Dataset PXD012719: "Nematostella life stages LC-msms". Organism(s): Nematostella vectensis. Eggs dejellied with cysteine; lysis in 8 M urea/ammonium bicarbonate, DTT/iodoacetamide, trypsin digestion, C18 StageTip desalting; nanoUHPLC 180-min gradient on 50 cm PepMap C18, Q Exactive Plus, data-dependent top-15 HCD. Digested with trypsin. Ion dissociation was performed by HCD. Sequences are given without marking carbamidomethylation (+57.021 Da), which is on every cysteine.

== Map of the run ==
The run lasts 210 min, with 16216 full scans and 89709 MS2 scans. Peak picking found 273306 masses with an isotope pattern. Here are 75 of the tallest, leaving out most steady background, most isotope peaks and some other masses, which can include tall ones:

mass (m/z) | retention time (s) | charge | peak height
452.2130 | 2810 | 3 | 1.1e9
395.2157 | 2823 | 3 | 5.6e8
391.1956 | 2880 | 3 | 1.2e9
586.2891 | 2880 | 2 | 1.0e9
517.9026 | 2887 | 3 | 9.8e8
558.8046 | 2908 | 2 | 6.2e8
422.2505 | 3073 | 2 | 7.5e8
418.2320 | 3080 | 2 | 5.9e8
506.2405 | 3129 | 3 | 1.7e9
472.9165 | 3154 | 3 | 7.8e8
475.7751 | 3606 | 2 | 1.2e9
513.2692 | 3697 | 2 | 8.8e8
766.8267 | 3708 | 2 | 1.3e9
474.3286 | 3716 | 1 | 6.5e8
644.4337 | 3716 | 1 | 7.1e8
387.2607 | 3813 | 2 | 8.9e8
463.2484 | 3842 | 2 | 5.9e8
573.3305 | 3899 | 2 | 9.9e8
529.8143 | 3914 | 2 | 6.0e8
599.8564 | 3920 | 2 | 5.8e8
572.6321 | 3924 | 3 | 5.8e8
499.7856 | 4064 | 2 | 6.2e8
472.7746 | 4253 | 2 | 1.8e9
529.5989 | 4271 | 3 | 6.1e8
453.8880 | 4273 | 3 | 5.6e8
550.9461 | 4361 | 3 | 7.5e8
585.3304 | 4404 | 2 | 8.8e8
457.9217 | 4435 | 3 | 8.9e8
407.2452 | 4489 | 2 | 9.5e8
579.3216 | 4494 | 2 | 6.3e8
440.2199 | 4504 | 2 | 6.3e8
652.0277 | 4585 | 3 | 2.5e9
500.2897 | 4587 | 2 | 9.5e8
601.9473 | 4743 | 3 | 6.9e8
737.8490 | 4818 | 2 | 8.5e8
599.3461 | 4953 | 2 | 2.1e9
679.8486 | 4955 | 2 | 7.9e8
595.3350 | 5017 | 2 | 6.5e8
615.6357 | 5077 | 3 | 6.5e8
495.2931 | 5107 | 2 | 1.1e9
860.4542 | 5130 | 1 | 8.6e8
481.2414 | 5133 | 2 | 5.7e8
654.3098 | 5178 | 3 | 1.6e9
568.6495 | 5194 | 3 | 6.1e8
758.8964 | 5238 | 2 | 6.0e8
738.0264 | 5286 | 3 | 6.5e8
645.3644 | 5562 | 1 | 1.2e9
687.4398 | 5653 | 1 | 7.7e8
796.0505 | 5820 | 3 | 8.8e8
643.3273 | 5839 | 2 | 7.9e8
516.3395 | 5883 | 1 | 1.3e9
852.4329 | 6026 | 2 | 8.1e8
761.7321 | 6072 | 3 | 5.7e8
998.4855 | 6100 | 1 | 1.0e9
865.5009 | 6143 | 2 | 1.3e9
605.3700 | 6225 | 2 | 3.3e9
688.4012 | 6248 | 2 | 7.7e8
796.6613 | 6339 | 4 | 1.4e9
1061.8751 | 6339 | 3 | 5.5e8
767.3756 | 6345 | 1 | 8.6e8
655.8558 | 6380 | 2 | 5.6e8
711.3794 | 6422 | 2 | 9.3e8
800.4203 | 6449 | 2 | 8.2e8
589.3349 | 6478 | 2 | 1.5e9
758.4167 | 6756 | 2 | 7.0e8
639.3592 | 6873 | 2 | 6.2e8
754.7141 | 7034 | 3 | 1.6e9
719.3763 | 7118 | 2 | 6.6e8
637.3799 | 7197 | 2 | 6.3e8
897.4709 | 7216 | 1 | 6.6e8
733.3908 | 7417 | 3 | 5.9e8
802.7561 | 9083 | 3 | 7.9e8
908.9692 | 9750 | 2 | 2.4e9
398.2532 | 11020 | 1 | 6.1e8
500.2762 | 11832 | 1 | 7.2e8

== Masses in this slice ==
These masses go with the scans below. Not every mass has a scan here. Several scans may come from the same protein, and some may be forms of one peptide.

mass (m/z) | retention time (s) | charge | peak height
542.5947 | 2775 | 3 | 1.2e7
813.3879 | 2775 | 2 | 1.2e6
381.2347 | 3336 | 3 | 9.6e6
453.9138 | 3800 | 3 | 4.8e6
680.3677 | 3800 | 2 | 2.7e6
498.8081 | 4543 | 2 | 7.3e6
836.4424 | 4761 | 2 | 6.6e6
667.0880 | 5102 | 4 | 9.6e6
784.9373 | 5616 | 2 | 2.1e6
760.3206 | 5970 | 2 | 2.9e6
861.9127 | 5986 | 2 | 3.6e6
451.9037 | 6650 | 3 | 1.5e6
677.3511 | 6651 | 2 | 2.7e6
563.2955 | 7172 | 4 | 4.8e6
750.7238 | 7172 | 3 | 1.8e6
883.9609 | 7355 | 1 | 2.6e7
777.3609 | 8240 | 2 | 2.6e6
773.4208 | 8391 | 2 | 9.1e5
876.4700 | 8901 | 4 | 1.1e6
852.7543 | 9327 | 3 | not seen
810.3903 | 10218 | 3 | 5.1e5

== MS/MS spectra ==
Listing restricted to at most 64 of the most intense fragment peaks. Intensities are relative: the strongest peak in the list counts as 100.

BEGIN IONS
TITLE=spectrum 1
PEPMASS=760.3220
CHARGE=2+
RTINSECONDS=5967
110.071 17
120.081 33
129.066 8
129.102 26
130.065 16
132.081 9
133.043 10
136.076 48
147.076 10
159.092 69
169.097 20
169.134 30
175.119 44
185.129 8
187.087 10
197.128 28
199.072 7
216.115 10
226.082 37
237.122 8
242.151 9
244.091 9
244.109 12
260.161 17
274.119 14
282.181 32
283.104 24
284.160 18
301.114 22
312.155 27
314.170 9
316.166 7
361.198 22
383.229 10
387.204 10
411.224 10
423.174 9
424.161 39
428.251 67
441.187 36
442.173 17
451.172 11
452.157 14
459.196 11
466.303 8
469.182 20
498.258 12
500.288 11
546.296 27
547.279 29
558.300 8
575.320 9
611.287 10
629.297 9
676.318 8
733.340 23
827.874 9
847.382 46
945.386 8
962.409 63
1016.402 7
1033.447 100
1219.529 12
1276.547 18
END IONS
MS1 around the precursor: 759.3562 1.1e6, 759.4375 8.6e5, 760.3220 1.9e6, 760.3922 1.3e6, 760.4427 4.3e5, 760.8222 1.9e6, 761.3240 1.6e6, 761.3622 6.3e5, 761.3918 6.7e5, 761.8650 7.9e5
Putative peptide: ENGWADNGEWWR (confidence 0.99)
Protein: Angiotensin-converting enzyme (NEMVEDRAFT_v1g190941, A7SKY7)
Labelled peaks: immonium W at 159.092, y1+ at 175.119, b2-H2O+ at 226.082, b2+ at 244.091, internal-GW at 244.109, b3-H2O+ at 283.104, b3+ at 301.114, y2+ at 361.198, b4-H2O+ at 469.182, y3+ at 547.279, y4+ at 676.318, y5+ at 733.340, y6+ at 847.382, y7-NH3+ at 945.386, y7+ at 962.409, y8+ at 1033.447, y9+ at 1219.529, y10+ at 1276.547

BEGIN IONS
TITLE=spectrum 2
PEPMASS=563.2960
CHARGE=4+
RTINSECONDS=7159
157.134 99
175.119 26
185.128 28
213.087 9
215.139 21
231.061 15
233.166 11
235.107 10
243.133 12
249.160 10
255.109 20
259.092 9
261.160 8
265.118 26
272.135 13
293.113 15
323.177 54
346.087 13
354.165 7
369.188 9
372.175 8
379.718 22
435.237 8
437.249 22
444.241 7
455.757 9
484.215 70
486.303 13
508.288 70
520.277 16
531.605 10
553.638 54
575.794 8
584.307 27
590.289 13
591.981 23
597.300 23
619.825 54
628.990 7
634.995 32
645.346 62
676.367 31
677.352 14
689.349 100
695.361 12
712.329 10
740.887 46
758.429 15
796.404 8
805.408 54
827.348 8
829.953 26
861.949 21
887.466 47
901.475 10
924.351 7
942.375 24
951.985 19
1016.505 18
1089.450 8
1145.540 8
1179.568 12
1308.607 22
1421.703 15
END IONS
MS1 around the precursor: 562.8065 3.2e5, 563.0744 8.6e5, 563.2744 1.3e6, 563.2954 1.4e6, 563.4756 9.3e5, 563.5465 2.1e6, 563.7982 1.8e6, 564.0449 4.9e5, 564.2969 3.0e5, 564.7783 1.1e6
Putative peptide: ALYEDLRPLYEELHAYVR (confidence 0.99)
Protein: Angiotensin-converting enzyme (NEMVEDRAFT_v1g190941, A7SKY7)
Labelled peaks: a2+ at 157.134, y1+ at 175.119, b2+ at 185.128, internal-EL-CO at 215.139, internal-AY at 235.107, internal-EL at 243.133, internal-EE at 259.092, internal-YE-CO at 265.118, internal-YE at 293.113, y5++ at 323.177, internal-EEL-H2O at 354.165, internal-EEL at 372.175, y6++ at 379.718, y7-H2O++ at 435.237, y3+ at 437.249, y7++ at 444.241, y4+ at 508.288, y13+++ at 553.638, y9++ at 590.289, y14+++ at 591.981, y15+++ at 634.995, y5+ at 645.346, y16+++ at 689.349, y11++ at 695.361, y6+ at 758.429, y13++ at 829.953, y7+ at 887.466, y15++ at 951.985, y8+ at 1016.505, y9+ at 1179.568

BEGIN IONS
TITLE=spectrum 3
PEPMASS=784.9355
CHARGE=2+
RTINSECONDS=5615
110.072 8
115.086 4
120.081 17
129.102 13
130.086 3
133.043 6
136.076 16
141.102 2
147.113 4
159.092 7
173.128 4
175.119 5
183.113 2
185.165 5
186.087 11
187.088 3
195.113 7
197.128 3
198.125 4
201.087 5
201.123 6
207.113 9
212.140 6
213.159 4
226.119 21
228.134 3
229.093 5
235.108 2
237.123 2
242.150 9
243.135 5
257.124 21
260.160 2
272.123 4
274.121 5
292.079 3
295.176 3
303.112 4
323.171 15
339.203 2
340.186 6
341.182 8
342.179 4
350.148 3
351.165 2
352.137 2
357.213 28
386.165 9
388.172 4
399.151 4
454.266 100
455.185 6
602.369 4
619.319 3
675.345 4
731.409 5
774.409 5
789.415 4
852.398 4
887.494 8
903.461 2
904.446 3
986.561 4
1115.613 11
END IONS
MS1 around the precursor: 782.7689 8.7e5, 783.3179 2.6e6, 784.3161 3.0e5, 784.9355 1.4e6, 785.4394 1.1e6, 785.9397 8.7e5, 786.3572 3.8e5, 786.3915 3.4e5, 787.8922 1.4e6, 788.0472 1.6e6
Putative peptide: VINKFEGVVEPPQI (confidence 0.99)
Protein: Thioredoxin domain-containing protein (NEMVEDRAFT_v1g79012, A7REX0)
Labelled peaks: immonium F at 120.081, a2+ at 185.165, internal-PP at 195.113, internal-PQ-CO at 198.125, b2+ at 213.159, internal-PQ at 226.119, internal-IN at 228.134, y2-H2O+ at 242.150, y2-NH3+ at 243.135, y2+ at 260.160, internal-PPQ at 323.171, y3-H2O+ at 339.203, y3-NH3+ at 340.186, y3+ at 357.213, y4+ at 454.266, b5+ at 602.369, b6+ at 731.409, b8+ at 887.494, b9+ at 986.561, b10+ at 1115.613

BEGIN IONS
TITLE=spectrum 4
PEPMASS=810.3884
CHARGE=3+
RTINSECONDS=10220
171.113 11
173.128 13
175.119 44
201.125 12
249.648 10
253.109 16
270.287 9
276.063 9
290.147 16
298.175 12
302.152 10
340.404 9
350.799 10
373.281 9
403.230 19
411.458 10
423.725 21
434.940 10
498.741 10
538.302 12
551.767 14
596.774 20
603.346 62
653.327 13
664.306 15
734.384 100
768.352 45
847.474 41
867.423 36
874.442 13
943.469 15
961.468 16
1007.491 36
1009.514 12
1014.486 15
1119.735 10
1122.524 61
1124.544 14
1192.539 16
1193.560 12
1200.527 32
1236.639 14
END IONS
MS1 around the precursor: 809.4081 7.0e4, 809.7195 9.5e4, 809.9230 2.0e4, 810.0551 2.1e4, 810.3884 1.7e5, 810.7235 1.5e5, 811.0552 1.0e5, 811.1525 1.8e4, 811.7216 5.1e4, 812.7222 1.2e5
Putative peptide: GSGPHIDPLSCALDCIMSLLDR isolated at M+2 (confidence 0.99)
Protein: Maestro heat-like repeat-containing protein family member 1 (NEMVEDRAFT_v1g89449, A7RPZ1)
Labelled peaks: internal-LS-CO at 173.128, y1+ at 175.119, internal-LS at 201.125, internal-DC at 276.063, y2+ at 290.147, internal-PLS at 298.175, y3+ at 403.230, b12++ at 596.774, y5+ at 603.346, b13++ at 653.327, b7+ at 664.306, y6+ at 734.384, y13-H2O++ at 768.352, y7+ at 847.474, b9+ at 874.442, b10-H2O+ at 943.469, b10+ at 961.468, y8+ at 1007.491, y9+ at 1122.524, b12+ at 1192.539

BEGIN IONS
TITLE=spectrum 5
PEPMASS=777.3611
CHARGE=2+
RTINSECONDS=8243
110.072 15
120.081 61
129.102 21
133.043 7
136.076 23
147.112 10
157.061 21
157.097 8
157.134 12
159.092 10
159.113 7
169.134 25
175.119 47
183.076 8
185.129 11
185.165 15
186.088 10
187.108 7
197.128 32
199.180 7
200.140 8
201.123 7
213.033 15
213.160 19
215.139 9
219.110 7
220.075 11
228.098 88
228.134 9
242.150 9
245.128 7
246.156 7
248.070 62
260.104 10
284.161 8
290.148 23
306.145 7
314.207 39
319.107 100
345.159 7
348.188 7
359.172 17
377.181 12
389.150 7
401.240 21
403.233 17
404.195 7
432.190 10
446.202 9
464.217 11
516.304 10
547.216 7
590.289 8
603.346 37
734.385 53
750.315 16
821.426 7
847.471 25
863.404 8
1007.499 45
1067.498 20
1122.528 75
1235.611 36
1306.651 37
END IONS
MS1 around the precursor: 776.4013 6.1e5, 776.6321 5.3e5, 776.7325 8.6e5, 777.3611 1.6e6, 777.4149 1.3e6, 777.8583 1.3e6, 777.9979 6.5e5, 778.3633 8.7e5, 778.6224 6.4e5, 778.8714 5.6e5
Putative peptide: SCALDCIMSLLDR (confidence 0.99)
Protein: Maestro heat-like repeat-containing protein family member 1 (NEMVEDRAFT_v1g89449, A7RPZ1)
Labelled peaks: immonium C(cam) at 133.043, internal-AL-CO at 157.134, y1+ at 175.119, internal-AL at 185.129, internal-SL at 201.123, a2+ at 220.075, b2+ at 248.070, y2+ at 290.148, internal-SLL at 314.207, b3+ at 319.107, internal-CAL at 345.159, internal-LDC at 389.150, y3+ at 403.233, a4+ at 404.195, b4+ at 432.190, b5+ at 547.216, y5+ at 603.346, y6+ at 734.385, y7+ at 847.471, y8+ at 1007.499, y9+ at 1122.528, y10+ at 1235.611, y11+ at 1306.651

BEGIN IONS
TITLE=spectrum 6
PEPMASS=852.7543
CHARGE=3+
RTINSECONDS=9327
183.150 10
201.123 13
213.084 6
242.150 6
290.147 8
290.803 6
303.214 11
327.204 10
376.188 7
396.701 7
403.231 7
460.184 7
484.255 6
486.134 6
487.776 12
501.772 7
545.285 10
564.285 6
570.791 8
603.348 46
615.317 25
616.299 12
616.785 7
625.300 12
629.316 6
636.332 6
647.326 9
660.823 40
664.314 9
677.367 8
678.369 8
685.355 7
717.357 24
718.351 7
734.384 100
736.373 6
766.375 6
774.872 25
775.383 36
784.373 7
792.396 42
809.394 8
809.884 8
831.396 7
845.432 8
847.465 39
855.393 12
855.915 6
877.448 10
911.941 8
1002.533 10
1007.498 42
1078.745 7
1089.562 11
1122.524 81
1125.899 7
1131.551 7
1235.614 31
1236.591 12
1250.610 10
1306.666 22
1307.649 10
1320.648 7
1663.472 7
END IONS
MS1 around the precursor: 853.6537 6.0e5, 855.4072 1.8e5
Putative peptide: KGSGPHIDPLSCALDCIMSLLDR isolated at M+1 (confidence 0.99)
Protein: Maestro heat-like repeat-containing protein family member 1 (NEMVEDRAFT_v1g89449, A7RPZ1)
Labelled peaks: internal-LS at 201.123, y2+ at 290.147, b8++ at 396.701, y3+ at 403.231, internal-CALD at 460.184, b10++ at 501.772, b11++ at 545.285, b6+ at 564.285, y5+ at 603.348, b12-H2O++ at 616.299, b12-NH3++ at 616.785, b12++ at 625.300, b13++ at 660.823, b7+ at 677.367, b7+ isotope at 678.369, b14++ at 717.357, y6+ at 734.384, b15-NH3++ at 766.375, b15++ at 774.872, b8-NH3+ at 775.383, b8+ at 792.396, y7+ at 847.465, b10+ at 1002.533, y8+ at 1007.498, b11+ at 1089.562, y9+ at 1122.524, y10+ at 1235.614, y11+ at 1306.666, b13+ at 1320.648

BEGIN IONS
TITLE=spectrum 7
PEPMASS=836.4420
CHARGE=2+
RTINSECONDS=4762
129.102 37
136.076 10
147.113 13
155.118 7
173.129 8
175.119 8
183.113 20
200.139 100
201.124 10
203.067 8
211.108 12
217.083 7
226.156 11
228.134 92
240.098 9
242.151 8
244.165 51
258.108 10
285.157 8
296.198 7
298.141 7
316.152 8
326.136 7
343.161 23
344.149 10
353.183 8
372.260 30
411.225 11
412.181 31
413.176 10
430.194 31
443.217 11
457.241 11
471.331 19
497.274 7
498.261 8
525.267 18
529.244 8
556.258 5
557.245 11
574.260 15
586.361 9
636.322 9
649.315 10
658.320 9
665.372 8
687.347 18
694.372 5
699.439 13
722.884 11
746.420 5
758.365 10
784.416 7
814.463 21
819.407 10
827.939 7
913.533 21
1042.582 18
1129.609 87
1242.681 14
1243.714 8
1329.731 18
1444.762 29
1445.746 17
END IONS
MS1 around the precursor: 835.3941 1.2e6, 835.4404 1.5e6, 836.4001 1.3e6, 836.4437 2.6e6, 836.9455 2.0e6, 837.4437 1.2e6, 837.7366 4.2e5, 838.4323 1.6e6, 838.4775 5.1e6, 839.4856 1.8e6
Putative peptide: NLDSISEVDLDVKPK (confidence 0.99)
Protein: Gamma-butyrobetaine dioxygenase (NEMVEDRAFT_v1g243354, A7S7D2)
Labelled peaks: y1-H2O+ at 129.102, y1+ at 147.113, internal-SI-CO at 173.129, internal-SI-H2O at 183.113, a2+ at 200.139, internal-SI at 201.124, internal-DS at 203.067, b2-NH3+ at 211.108, internal-SE at 217.083, y2-H2O+ at 226.156, b2+ at 228.134, y2+ at 244.165, internal-LDS-H2O at 298.141, internal-LDS at 316.152, b3-NH3+ at 326.136, b3+ at 343.161, y3+ at 372.260, b4-H2O+ at 412.181, b4+ at 430.194, internal-VDLD at 443.217, y4+ at 471.331, b5-H2O+ at 525.267, y5+ at 586.361, y12++ at 665.372, y6+ at 699.439, y13++ at 722.884, y7+ at 814.463, p-NH3++ at 827.939, y8+ at 913.533, y9+ at 1042.582, y10+ at 1129.609, y11+ at 1242.681, y12+ at 1329.731, y13+ at 1444.762

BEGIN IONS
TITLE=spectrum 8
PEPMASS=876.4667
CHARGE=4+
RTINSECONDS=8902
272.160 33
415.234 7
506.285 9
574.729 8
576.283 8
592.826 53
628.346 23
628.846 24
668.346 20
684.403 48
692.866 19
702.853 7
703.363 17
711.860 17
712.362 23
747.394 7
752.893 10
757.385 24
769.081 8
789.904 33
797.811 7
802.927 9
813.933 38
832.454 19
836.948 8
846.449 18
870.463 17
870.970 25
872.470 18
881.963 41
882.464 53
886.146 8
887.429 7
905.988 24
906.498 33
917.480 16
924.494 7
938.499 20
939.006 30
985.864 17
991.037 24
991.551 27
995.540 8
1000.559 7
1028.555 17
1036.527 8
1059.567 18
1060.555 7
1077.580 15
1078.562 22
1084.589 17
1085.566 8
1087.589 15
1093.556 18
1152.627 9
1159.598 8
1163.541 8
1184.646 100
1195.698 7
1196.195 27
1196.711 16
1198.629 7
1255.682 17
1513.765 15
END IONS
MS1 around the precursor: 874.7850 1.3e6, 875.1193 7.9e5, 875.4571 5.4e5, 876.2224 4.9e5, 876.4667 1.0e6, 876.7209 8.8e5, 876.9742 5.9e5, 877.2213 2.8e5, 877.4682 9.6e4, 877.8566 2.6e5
Putative peptide: SALFEWLHTLHSVGIALIEEAPSGMKPIAVER isolated at M+1 (confidence 0.99)
Protein: Gamma-butyrobetaine dioxygenase (NEMVEDRAFT_v1g243354, A7S7D2)
Labelled peaks: b3+ at 272.160, internal-LFEW at 576.283, y11++ at 592.826, y12++ at 628.346, y12++ isotope at 628.846, b11++ at 668.346, y6+ at 684.403, y13++ at 692.866, b12-H2O++ at 702.853, b12++ at 711.860, b12++ isotope at 712.362, y14++ at 757.385, b14++ at 789.904, y15++ at 813.933, b15++ at 846.449, y16++ at 870.463, y16++ isotope at 870.970, b16++ at 881.963, b16++ isotope at 882.464, y17++ at 905.988, b17++ at 938.499, b17++ isotope at 939.006, y19++ at 991.037, y9+ at 1000.559, y28+++ at 1028.555, b19++ at 1059.567, y29+++ at 1077.580, y10+ at 1087.589, y22++ at 1152.627, b21++ at 1159.598, y11+ at 1184.646, b10+ at 1198.629, y12+ at 1255.682, y14+ at 1513.765

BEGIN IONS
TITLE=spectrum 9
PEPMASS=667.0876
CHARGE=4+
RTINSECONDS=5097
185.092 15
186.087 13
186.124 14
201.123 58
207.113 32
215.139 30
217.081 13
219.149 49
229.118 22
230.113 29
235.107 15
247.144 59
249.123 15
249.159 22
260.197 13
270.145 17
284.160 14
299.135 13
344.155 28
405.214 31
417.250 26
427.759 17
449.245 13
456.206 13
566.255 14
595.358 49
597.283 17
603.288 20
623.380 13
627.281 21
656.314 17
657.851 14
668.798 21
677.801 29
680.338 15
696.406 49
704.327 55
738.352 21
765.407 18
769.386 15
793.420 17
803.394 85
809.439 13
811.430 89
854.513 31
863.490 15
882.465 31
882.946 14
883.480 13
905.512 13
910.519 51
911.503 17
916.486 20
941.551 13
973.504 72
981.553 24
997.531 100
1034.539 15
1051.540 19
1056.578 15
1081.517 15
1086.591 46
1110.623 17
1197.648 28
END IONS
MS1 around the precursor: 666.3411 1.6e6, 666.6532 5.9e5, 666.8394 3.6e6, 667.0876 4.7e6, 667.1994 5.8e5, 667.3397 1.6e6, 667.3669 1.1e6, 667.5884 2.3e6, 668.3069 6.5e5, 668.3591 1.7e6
Putative peptide: TGANPGFHEAVGDTLSLSVDTPTHLK isolated at M+1 (confidence 0.99)
Protein: Angiotensin-converting enzyme (NEMVEDRAFT_v1g190941, A7SKY7)
Labelled peaks: b3+ at 230.113, y2+ at 260.197, b4+ at 344.155, b9++ at 456.206, y5+ at 595.358, b13++ at 627.281, b14-H2O++ at 668.798, b14++ at 677.801, y6+ at 696.406, y7-H2O+ at 793.420, y7+ at 811.430, y9+ at 997.531, b11+ at 1081.517, y10+ at 1110.623, y11+ at 1197.648

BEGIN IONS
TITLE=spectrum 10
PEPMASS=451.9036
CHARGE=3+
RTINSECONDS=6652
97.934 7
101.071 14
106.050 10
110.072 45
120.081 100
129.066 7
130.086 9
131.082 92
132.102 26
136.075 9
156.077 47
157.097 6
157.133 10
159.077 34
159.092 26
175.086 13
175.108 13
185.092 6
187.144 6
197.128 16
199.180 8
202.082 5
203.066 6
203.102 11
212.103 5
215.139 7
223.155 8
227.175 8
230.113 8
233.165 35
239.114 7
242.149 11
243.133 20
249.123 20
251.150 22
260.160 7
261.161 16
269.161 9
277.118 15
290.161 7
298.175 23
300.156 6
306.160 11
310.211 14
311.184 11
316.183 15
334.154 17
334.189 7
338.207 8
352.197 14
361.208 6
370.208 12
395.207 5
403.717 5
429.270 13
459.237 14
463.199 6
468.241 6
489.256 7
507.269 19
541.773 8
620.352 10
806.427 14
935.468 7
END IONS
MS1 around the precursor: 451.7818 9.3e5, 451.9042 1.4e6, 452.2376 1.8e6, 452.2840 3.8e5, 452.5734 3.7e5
Putative peptide: SALFEWLHTLH (confidence 0.99)
Protein: Gamma-butyrobetaine dioxygenase (NEMVEDRAFT_v1g243354, A7S7D2)
Labelled peaks: immonium H at 110.072, immonium F at 120.081, a2+ at 131.082, y1+ at 156.077, b2+ at 159.077, immonium W at 159.092, internal-TL-CO at 187.144, internal-TL-H2O at 197.128, internal-TL at 215.139, internal-LF-CO at 233.165, internal-HT at 239.114, internal-FE-CO at 249.123, y2-H2O+ at 251.150, internal-LF at 261.161, y2+ at 269.161, internal-FE at 277.118, y3-H2O+ at 352.197, y3+ at 370.208, y6++ at 403.717, y7-H2O++ at 459.237, internal-FEW at 463.199, y7++ at 468.241, y4-H2O+ at 489.256, y4+ at 507.269, y8++ at 541.773, y5+ at 620.352, y6+ at 806.427, y7+ at 935.468

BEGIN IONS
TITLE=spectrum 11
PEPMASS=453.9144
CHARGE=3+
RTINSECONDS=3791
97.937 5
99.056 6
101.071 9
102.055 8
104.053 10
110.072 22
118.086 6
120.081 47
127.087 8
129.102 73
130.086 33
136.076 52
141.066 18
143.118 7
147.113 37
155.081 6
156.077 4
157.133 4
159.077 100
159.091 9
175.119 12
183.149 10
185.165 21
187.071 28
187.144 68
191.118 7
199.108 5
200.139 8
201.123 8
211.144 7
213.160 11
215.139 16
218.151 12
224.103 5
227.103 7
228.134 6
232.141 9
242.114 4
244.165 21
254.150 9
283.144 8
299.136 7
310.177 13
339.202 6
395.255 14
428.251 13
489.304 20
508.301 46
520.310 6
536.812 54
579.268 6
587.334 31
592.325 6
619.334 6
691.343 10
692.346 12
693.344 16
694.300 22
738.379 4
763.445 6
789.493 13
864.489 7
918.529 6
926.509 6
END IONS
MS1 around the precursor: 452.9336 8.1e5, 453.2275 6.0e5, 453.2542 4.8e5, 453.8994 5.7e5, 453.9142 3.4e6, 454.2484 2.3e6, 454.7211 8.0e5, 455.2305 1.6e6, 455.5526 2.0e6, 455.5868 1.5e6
Putative peptide: DATGPELRPLYK (confidence 0.99)
Protein: Angiotensin-converting enzyme (NEMVEDRAFT_v1g190941, A7SKY7)
Labelled peaks: immonium E at 102.055, internal-GP-CO at 127.087, y1-H2O+ at 129.102, y1-NH3+ at 130.086, immonium Y at 136.076, y1+ at 147.113, internal-GP at 155.081, a2+ at 159.077, internal-PL-CO at 183.149, b2+ at 187.071, internal-PE-CO at 199.108, internal-PL at 211.144, internal-PE at 227.103, y2+ at 310.177, y6++ at 395.255, y8++ at 508.301, y4+ at 520.310, y9++ at 536.812, y10++ at 587.334, y6+ at 789.493, y7+ at 918.529

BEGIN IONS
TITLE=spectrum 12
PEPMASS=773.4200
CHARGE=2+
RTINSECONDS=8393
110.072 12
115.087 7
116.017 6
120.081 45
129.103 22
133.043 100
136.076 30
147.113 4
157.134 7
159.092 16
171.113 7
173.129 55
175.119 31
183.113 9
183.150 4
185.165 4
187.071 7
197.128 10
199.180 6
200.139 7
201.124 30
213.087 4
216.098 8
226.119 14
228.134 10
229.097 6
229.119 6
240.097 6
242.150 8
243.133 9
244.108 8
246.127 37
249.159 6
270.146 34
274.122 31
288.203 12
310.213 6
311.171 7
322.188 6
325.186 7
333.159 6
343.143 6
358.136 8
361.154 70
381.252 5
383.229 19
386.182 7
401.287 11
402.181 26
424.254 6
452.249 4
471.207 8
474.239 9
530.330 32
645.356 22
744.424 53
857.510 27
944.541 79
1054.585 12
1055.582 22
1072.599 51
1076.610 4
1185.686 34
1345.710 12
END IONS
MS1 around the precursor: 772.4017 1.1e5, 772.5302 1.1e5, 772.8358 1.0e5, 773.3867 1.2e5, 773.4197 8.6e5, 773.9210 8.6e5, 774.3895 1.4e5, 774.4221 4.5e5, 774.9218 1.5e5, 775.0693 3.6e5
Putative peptide: SLCLQSIVDEIIR (confidence 0.99)
Protein: Sorting nexin-17 (NEMVEDRAFT_v1g230183, A7SGL2)
Labelled peaks: immonium C(cam) at 133.043, a2+ at 173.129, y1+ at 175.119, b2-H2O+ at 183.113, b2+ at 201.124, internal-QS at 216.098, internal-LQ at 242.150, internal-EI at 243.133, internal-LC-CO at 246.127, internal-LC at 274.122, y2+ at 288.203, a3+ at 333.159, b3-H2O+ at 343.143, b3+ at 361.154, y3+ at 401.287, internal-CLQ at 402.181, b4+ at 474.239, y4+ at 530.330, y5+ at 645.356, y6+ at 744.424, y7+ at 857.510, y8+ at 944.541, y9-H2O+ at 1054.585, y9-NH3+ at 1055.582, y9+ at 1072.599, y10+ at 1185.686, y11+ at 1345.710

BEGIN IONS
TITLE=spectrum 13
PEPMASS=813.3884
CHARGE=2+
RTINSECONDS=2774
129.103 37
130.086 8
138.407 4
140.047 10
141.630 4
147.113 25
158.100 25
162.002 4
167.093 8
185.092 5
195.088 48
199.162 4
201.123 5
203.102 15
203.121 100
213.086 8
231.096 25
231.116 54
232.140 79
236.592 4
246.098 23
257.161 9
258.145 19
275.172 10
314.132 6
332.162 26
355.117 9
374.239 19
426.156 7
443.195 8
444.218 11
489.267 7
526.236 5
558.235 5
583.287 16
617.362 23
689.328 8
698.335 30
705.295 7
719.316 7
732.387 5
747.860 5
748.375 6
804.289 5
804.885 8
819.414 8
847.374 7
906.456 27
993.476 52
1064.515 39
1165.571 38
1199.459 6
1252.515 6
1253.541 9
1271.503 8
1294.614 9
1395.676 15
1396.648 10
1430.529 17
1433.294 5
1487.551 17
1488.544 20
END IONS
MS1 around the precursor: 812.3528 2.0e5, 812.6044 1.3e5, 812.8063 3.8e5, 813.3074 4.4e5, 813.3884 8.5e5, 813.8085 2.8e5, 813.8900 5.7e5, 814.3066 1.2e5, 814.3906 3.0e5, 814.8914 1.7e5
Putative peptide: MVTETASSSDKDVQK (confidence 0.99)
Protein: Angiotensin-converting enzyme (NEMVEDRAFT_v1g190941, A7SKY7)
Labelled peaks: y1-H2O+ at 129.103, y1-NH3+ at 130.086, y1+ at 147.113, internal-VT at 201.123, internal-TE-CO at 203.102, a2+ at 203.121, internal-TE-H2O at 213.086, internal-TE at 231.096, b2+ at 231.116, y2-H2O+ at 257.161, y2-NH3+ at 258.145, y2+ at 275.172, b3+ at 332.162, y3+ at 374.239, b4-H2O+ at 443.195, y4+ at 489.267, y11++ at 583.287, y5+ at 617.362, y13-H2O++ at 689.328, y13++ at 698.335, y6+ at 732.387, y14++ at 747.860, p-NH3++ at 804.885, y7+ at 819.414, y8+ at 906.456, y9+ at 993.476, y10+ at 1064.515, y11+ at 1165.571, b12+ at 1252.515, y12+ at 1294.614, y13+ at 1395.676

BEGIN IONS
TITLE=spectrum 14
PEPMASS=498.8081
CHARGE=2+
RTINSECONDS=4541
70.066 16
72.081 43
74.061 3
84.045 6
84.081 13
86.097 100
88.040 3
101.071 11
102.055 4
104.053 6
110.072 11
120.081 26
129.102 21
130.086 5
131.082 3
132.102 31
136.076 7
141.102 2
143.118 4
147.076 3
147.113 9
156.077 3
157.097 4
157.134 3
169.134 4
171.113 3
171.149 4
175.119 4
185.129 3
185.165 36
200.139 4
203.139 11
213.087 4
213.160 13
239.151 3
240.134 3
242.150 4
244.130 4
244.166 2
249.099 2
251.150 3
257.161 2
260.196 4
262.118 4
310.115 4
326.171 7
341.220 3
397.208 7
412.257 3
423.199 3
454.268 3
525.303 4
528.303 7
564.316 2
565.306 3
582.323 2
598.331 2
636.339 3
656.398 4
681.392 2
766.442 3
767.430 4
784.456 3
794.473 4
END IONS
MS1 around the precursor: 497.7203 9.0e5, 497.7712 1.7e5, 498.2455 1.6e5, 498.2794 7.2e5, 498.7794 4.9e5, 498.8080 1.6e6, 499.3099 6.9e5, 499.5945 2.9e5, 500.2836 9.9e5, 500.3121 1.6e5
Putative peptide: IINAIDLPK (confidence 0.35) / none of these (confidence 0.65)
Protein: Uncharacterized protein (NEMVEDRAFT_v1g200561, A7RQE7), if the peptide is right
Labelled peaks: immonium P at 70.066, immonium K-NH3 at 84.081, immonium L/I at 86.097, immonium D at 88.040, y1-H2O+ at 129.102, y1-NH3+ at 130.086, y1+ at 147.113, y2+ at 244.166, internal-DLP at 326.171, b3+ at 341.220, b4+ at 412.257, y4-H2O+ at 454.268, y6+ at 656.398

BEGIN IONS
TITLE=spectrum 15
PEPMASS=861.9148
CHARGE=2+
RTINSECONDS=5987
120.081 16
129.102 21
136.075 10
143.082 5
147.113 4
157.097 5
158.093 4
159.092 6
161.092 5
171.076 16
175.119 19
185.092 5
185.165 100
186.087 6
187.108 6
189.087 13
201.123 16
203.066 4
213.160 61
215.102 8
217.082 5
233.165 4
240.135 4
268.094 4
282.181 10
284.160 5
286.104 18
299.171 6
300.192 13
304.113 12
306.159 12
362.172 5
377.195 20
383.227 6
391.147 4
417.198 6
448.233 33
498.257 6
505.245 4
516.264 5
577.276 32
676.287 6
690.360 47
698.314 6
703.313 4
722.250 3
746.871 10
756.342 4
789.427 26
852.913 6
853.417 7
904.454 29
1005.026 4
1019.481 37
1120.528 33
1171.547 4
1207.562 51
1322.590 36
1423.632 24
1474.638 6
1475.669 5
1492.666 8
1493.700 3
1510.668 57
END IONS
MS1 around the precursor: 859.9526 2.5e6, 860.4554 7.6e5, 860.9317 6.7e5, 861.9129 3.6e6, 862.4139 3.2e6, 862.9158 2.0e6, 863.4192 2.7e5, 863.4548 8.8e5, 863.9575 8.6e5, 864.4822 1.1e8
Putative peptide: VLSTDSTDDVLEAAMR (confidence 0.99)
Protein: Sorting nexin-17 (NEMVEDRAFT_v1g230183, A7SGL2)
Labelled peaks: internal-AA at 143.082, y1-NH3+ at 158.093, internal-ST-CO at 161.092, internal-ST-H2O at 171.076, y1+ at 175.119, a2+ at 185.165, internal-DV-CO at 187.108, internal-ST at 189.087, internal-LS at 201.123, internal-DS at 203.066, b2+ at 213.160, internal-DV at 215.102, internal-TD at 217.082, b3-H2O+ at 282.181, internal-STD-H2O at 286.104, b3+ at 300.192, internal-STD at 304.113, y2+ at 306.159, y3+ at 377.195, b4-H2O+ at 383.227, internal-STDS at 391.147, internal-LSTD at 417.198, y4+ at 448.233, b5-H2O+ at 498.257, b5+ at 516.264, y5+ at 577.276, y6+ at 690.360, y13-H2O++ at 703.313, y7+ at 789.427, p-H2O++ at 852.913, p-H2O++ isotope at 853.417, y8+ at 904.454, y9+ at 1019.481, y10+ at 1120.528, y11+ at 1207.562, y12+ at 1322.590, y13+ at 1423.632, y14-H2O+ at 1492.666, y14+ at 1510.668

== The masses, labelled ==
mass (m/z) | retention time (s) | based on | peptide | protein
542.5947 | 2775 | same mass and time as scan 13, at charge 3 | MVTETASSSDKDVQK | Angiotensin-converting enzyme (A7SKY7)
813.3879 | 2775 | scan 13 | MVTETASSSDKDVQK | Angiotensin-converting enzyme (A7SKY7)
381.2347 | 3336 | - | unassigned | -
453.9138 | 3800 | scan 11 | DATGPELRPLYK | Angiotensin-converting enzyme (A7SKY7)
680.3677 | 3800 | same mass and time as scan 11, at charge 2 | DATGPELRPLYK | Angiotensin-converting enzyme (A7SKY7)
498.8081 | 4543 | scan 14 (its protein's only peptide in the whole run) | IINAIDLPK (only a guess) | Uncharacterized protein (A7RQE7), if the peptide is right (rests on one peptide)
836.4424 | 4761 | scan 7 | NLDSISEVDLDVKPK | Gamma-butyrobetaine dioxygenase (A7S7D2)
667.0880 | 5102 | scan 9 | TGANPGFHEAVGDTLSLSVDTPTHLK isolated at M+1 | Angiotensin-converting enzyme (A7SKY7)
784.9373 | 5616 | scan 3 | VINKFEGVVEPPQI | Thioredoxin domain-containing protein (A7REX0)
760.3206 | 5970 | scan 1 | ENGWADNGEWWR | Angiotensin-converting enzyme (A7SKY7)
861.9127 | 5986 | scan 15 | VLSTDSTDDVLEAAMR | Sorting nexin-17 (A7SGL2)
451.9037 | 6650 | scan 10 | SALFEWLHTLH | Gamma-butyrobetaine dioxygenase (A7S7D2)
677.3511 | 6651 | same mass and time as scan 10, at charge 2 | SALFEWLHTLH | Gamma-butyrobetaine dioxygenase (A7S7D2)
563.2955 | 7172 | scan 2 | ALYEDLRPLYEELHAYVR | Angiotensin-converting enzyme (A7SKY7)
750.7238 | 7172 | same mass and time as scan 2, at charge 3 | ALYEDLRPLYEELHAYVR | Angiotensin-converting enzyme (A7SKY7)
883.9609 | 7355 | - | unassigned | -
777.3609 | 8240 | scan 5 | SCALDCIMSLLDR | Maestro heat-like repeat-containing protein family member 1 (A7RPZ1)
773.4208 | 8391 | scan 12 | SLCLQSIVDEIIR | Sorting nexin-17 (A7SGL2)
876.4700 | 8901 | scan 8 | SALFEWLHTLHSVGIALIEEAPSGMKPIAVER isolated at M+1 | Gamma-butyrobetaine dioxygenase (A7S7D2)
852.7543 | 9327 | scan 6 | KGSGPHIDPLSCALDCIMSLLDR isolated at M+1 | Maestro heat-like repeat-containing protein family member 1 (A7RPZ1)
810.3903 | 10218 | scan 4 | GSGPHIDPLSCALDCIMSLLDR isolated at M+2 | Maestro heat-like repeat-containing protein family member 1 (A7RPZ1)

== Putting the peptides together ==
- Scans 1, 2, 9, 11 and 13: 5 peptides of Angiotensin-converting enzyme (NEMVEDRAFT_v1g190941, A7SKY7). These scans cover residues 569-583, 637-648, 660-671, 685-702 and 850-875 of its 1096 residues.
- Scans 4, 5 and 6: 3 peptides of Maestro heat-like repeat-containing protein family member 1 (NEMVEDRAFT_v1g89449, A7RPZ1). These scans cover residues 1112-1134 of its 1495 residues.
- Scans 7, 8 and 10: 3 peptides of Gamma-butyrobetaine dioxygenase (NEMVEDRAFT_v1g243354, A7S7D2). These scans cover residues 85-99 and 174-205 of its 432 residues.
- Scans 12 and 15: 2 peptides of Sorting nexin-17 (NEMVEDRAFT_v1g230183, A7SGL2). These scans cover residues 132-147 and 364-376 of its 435 residues.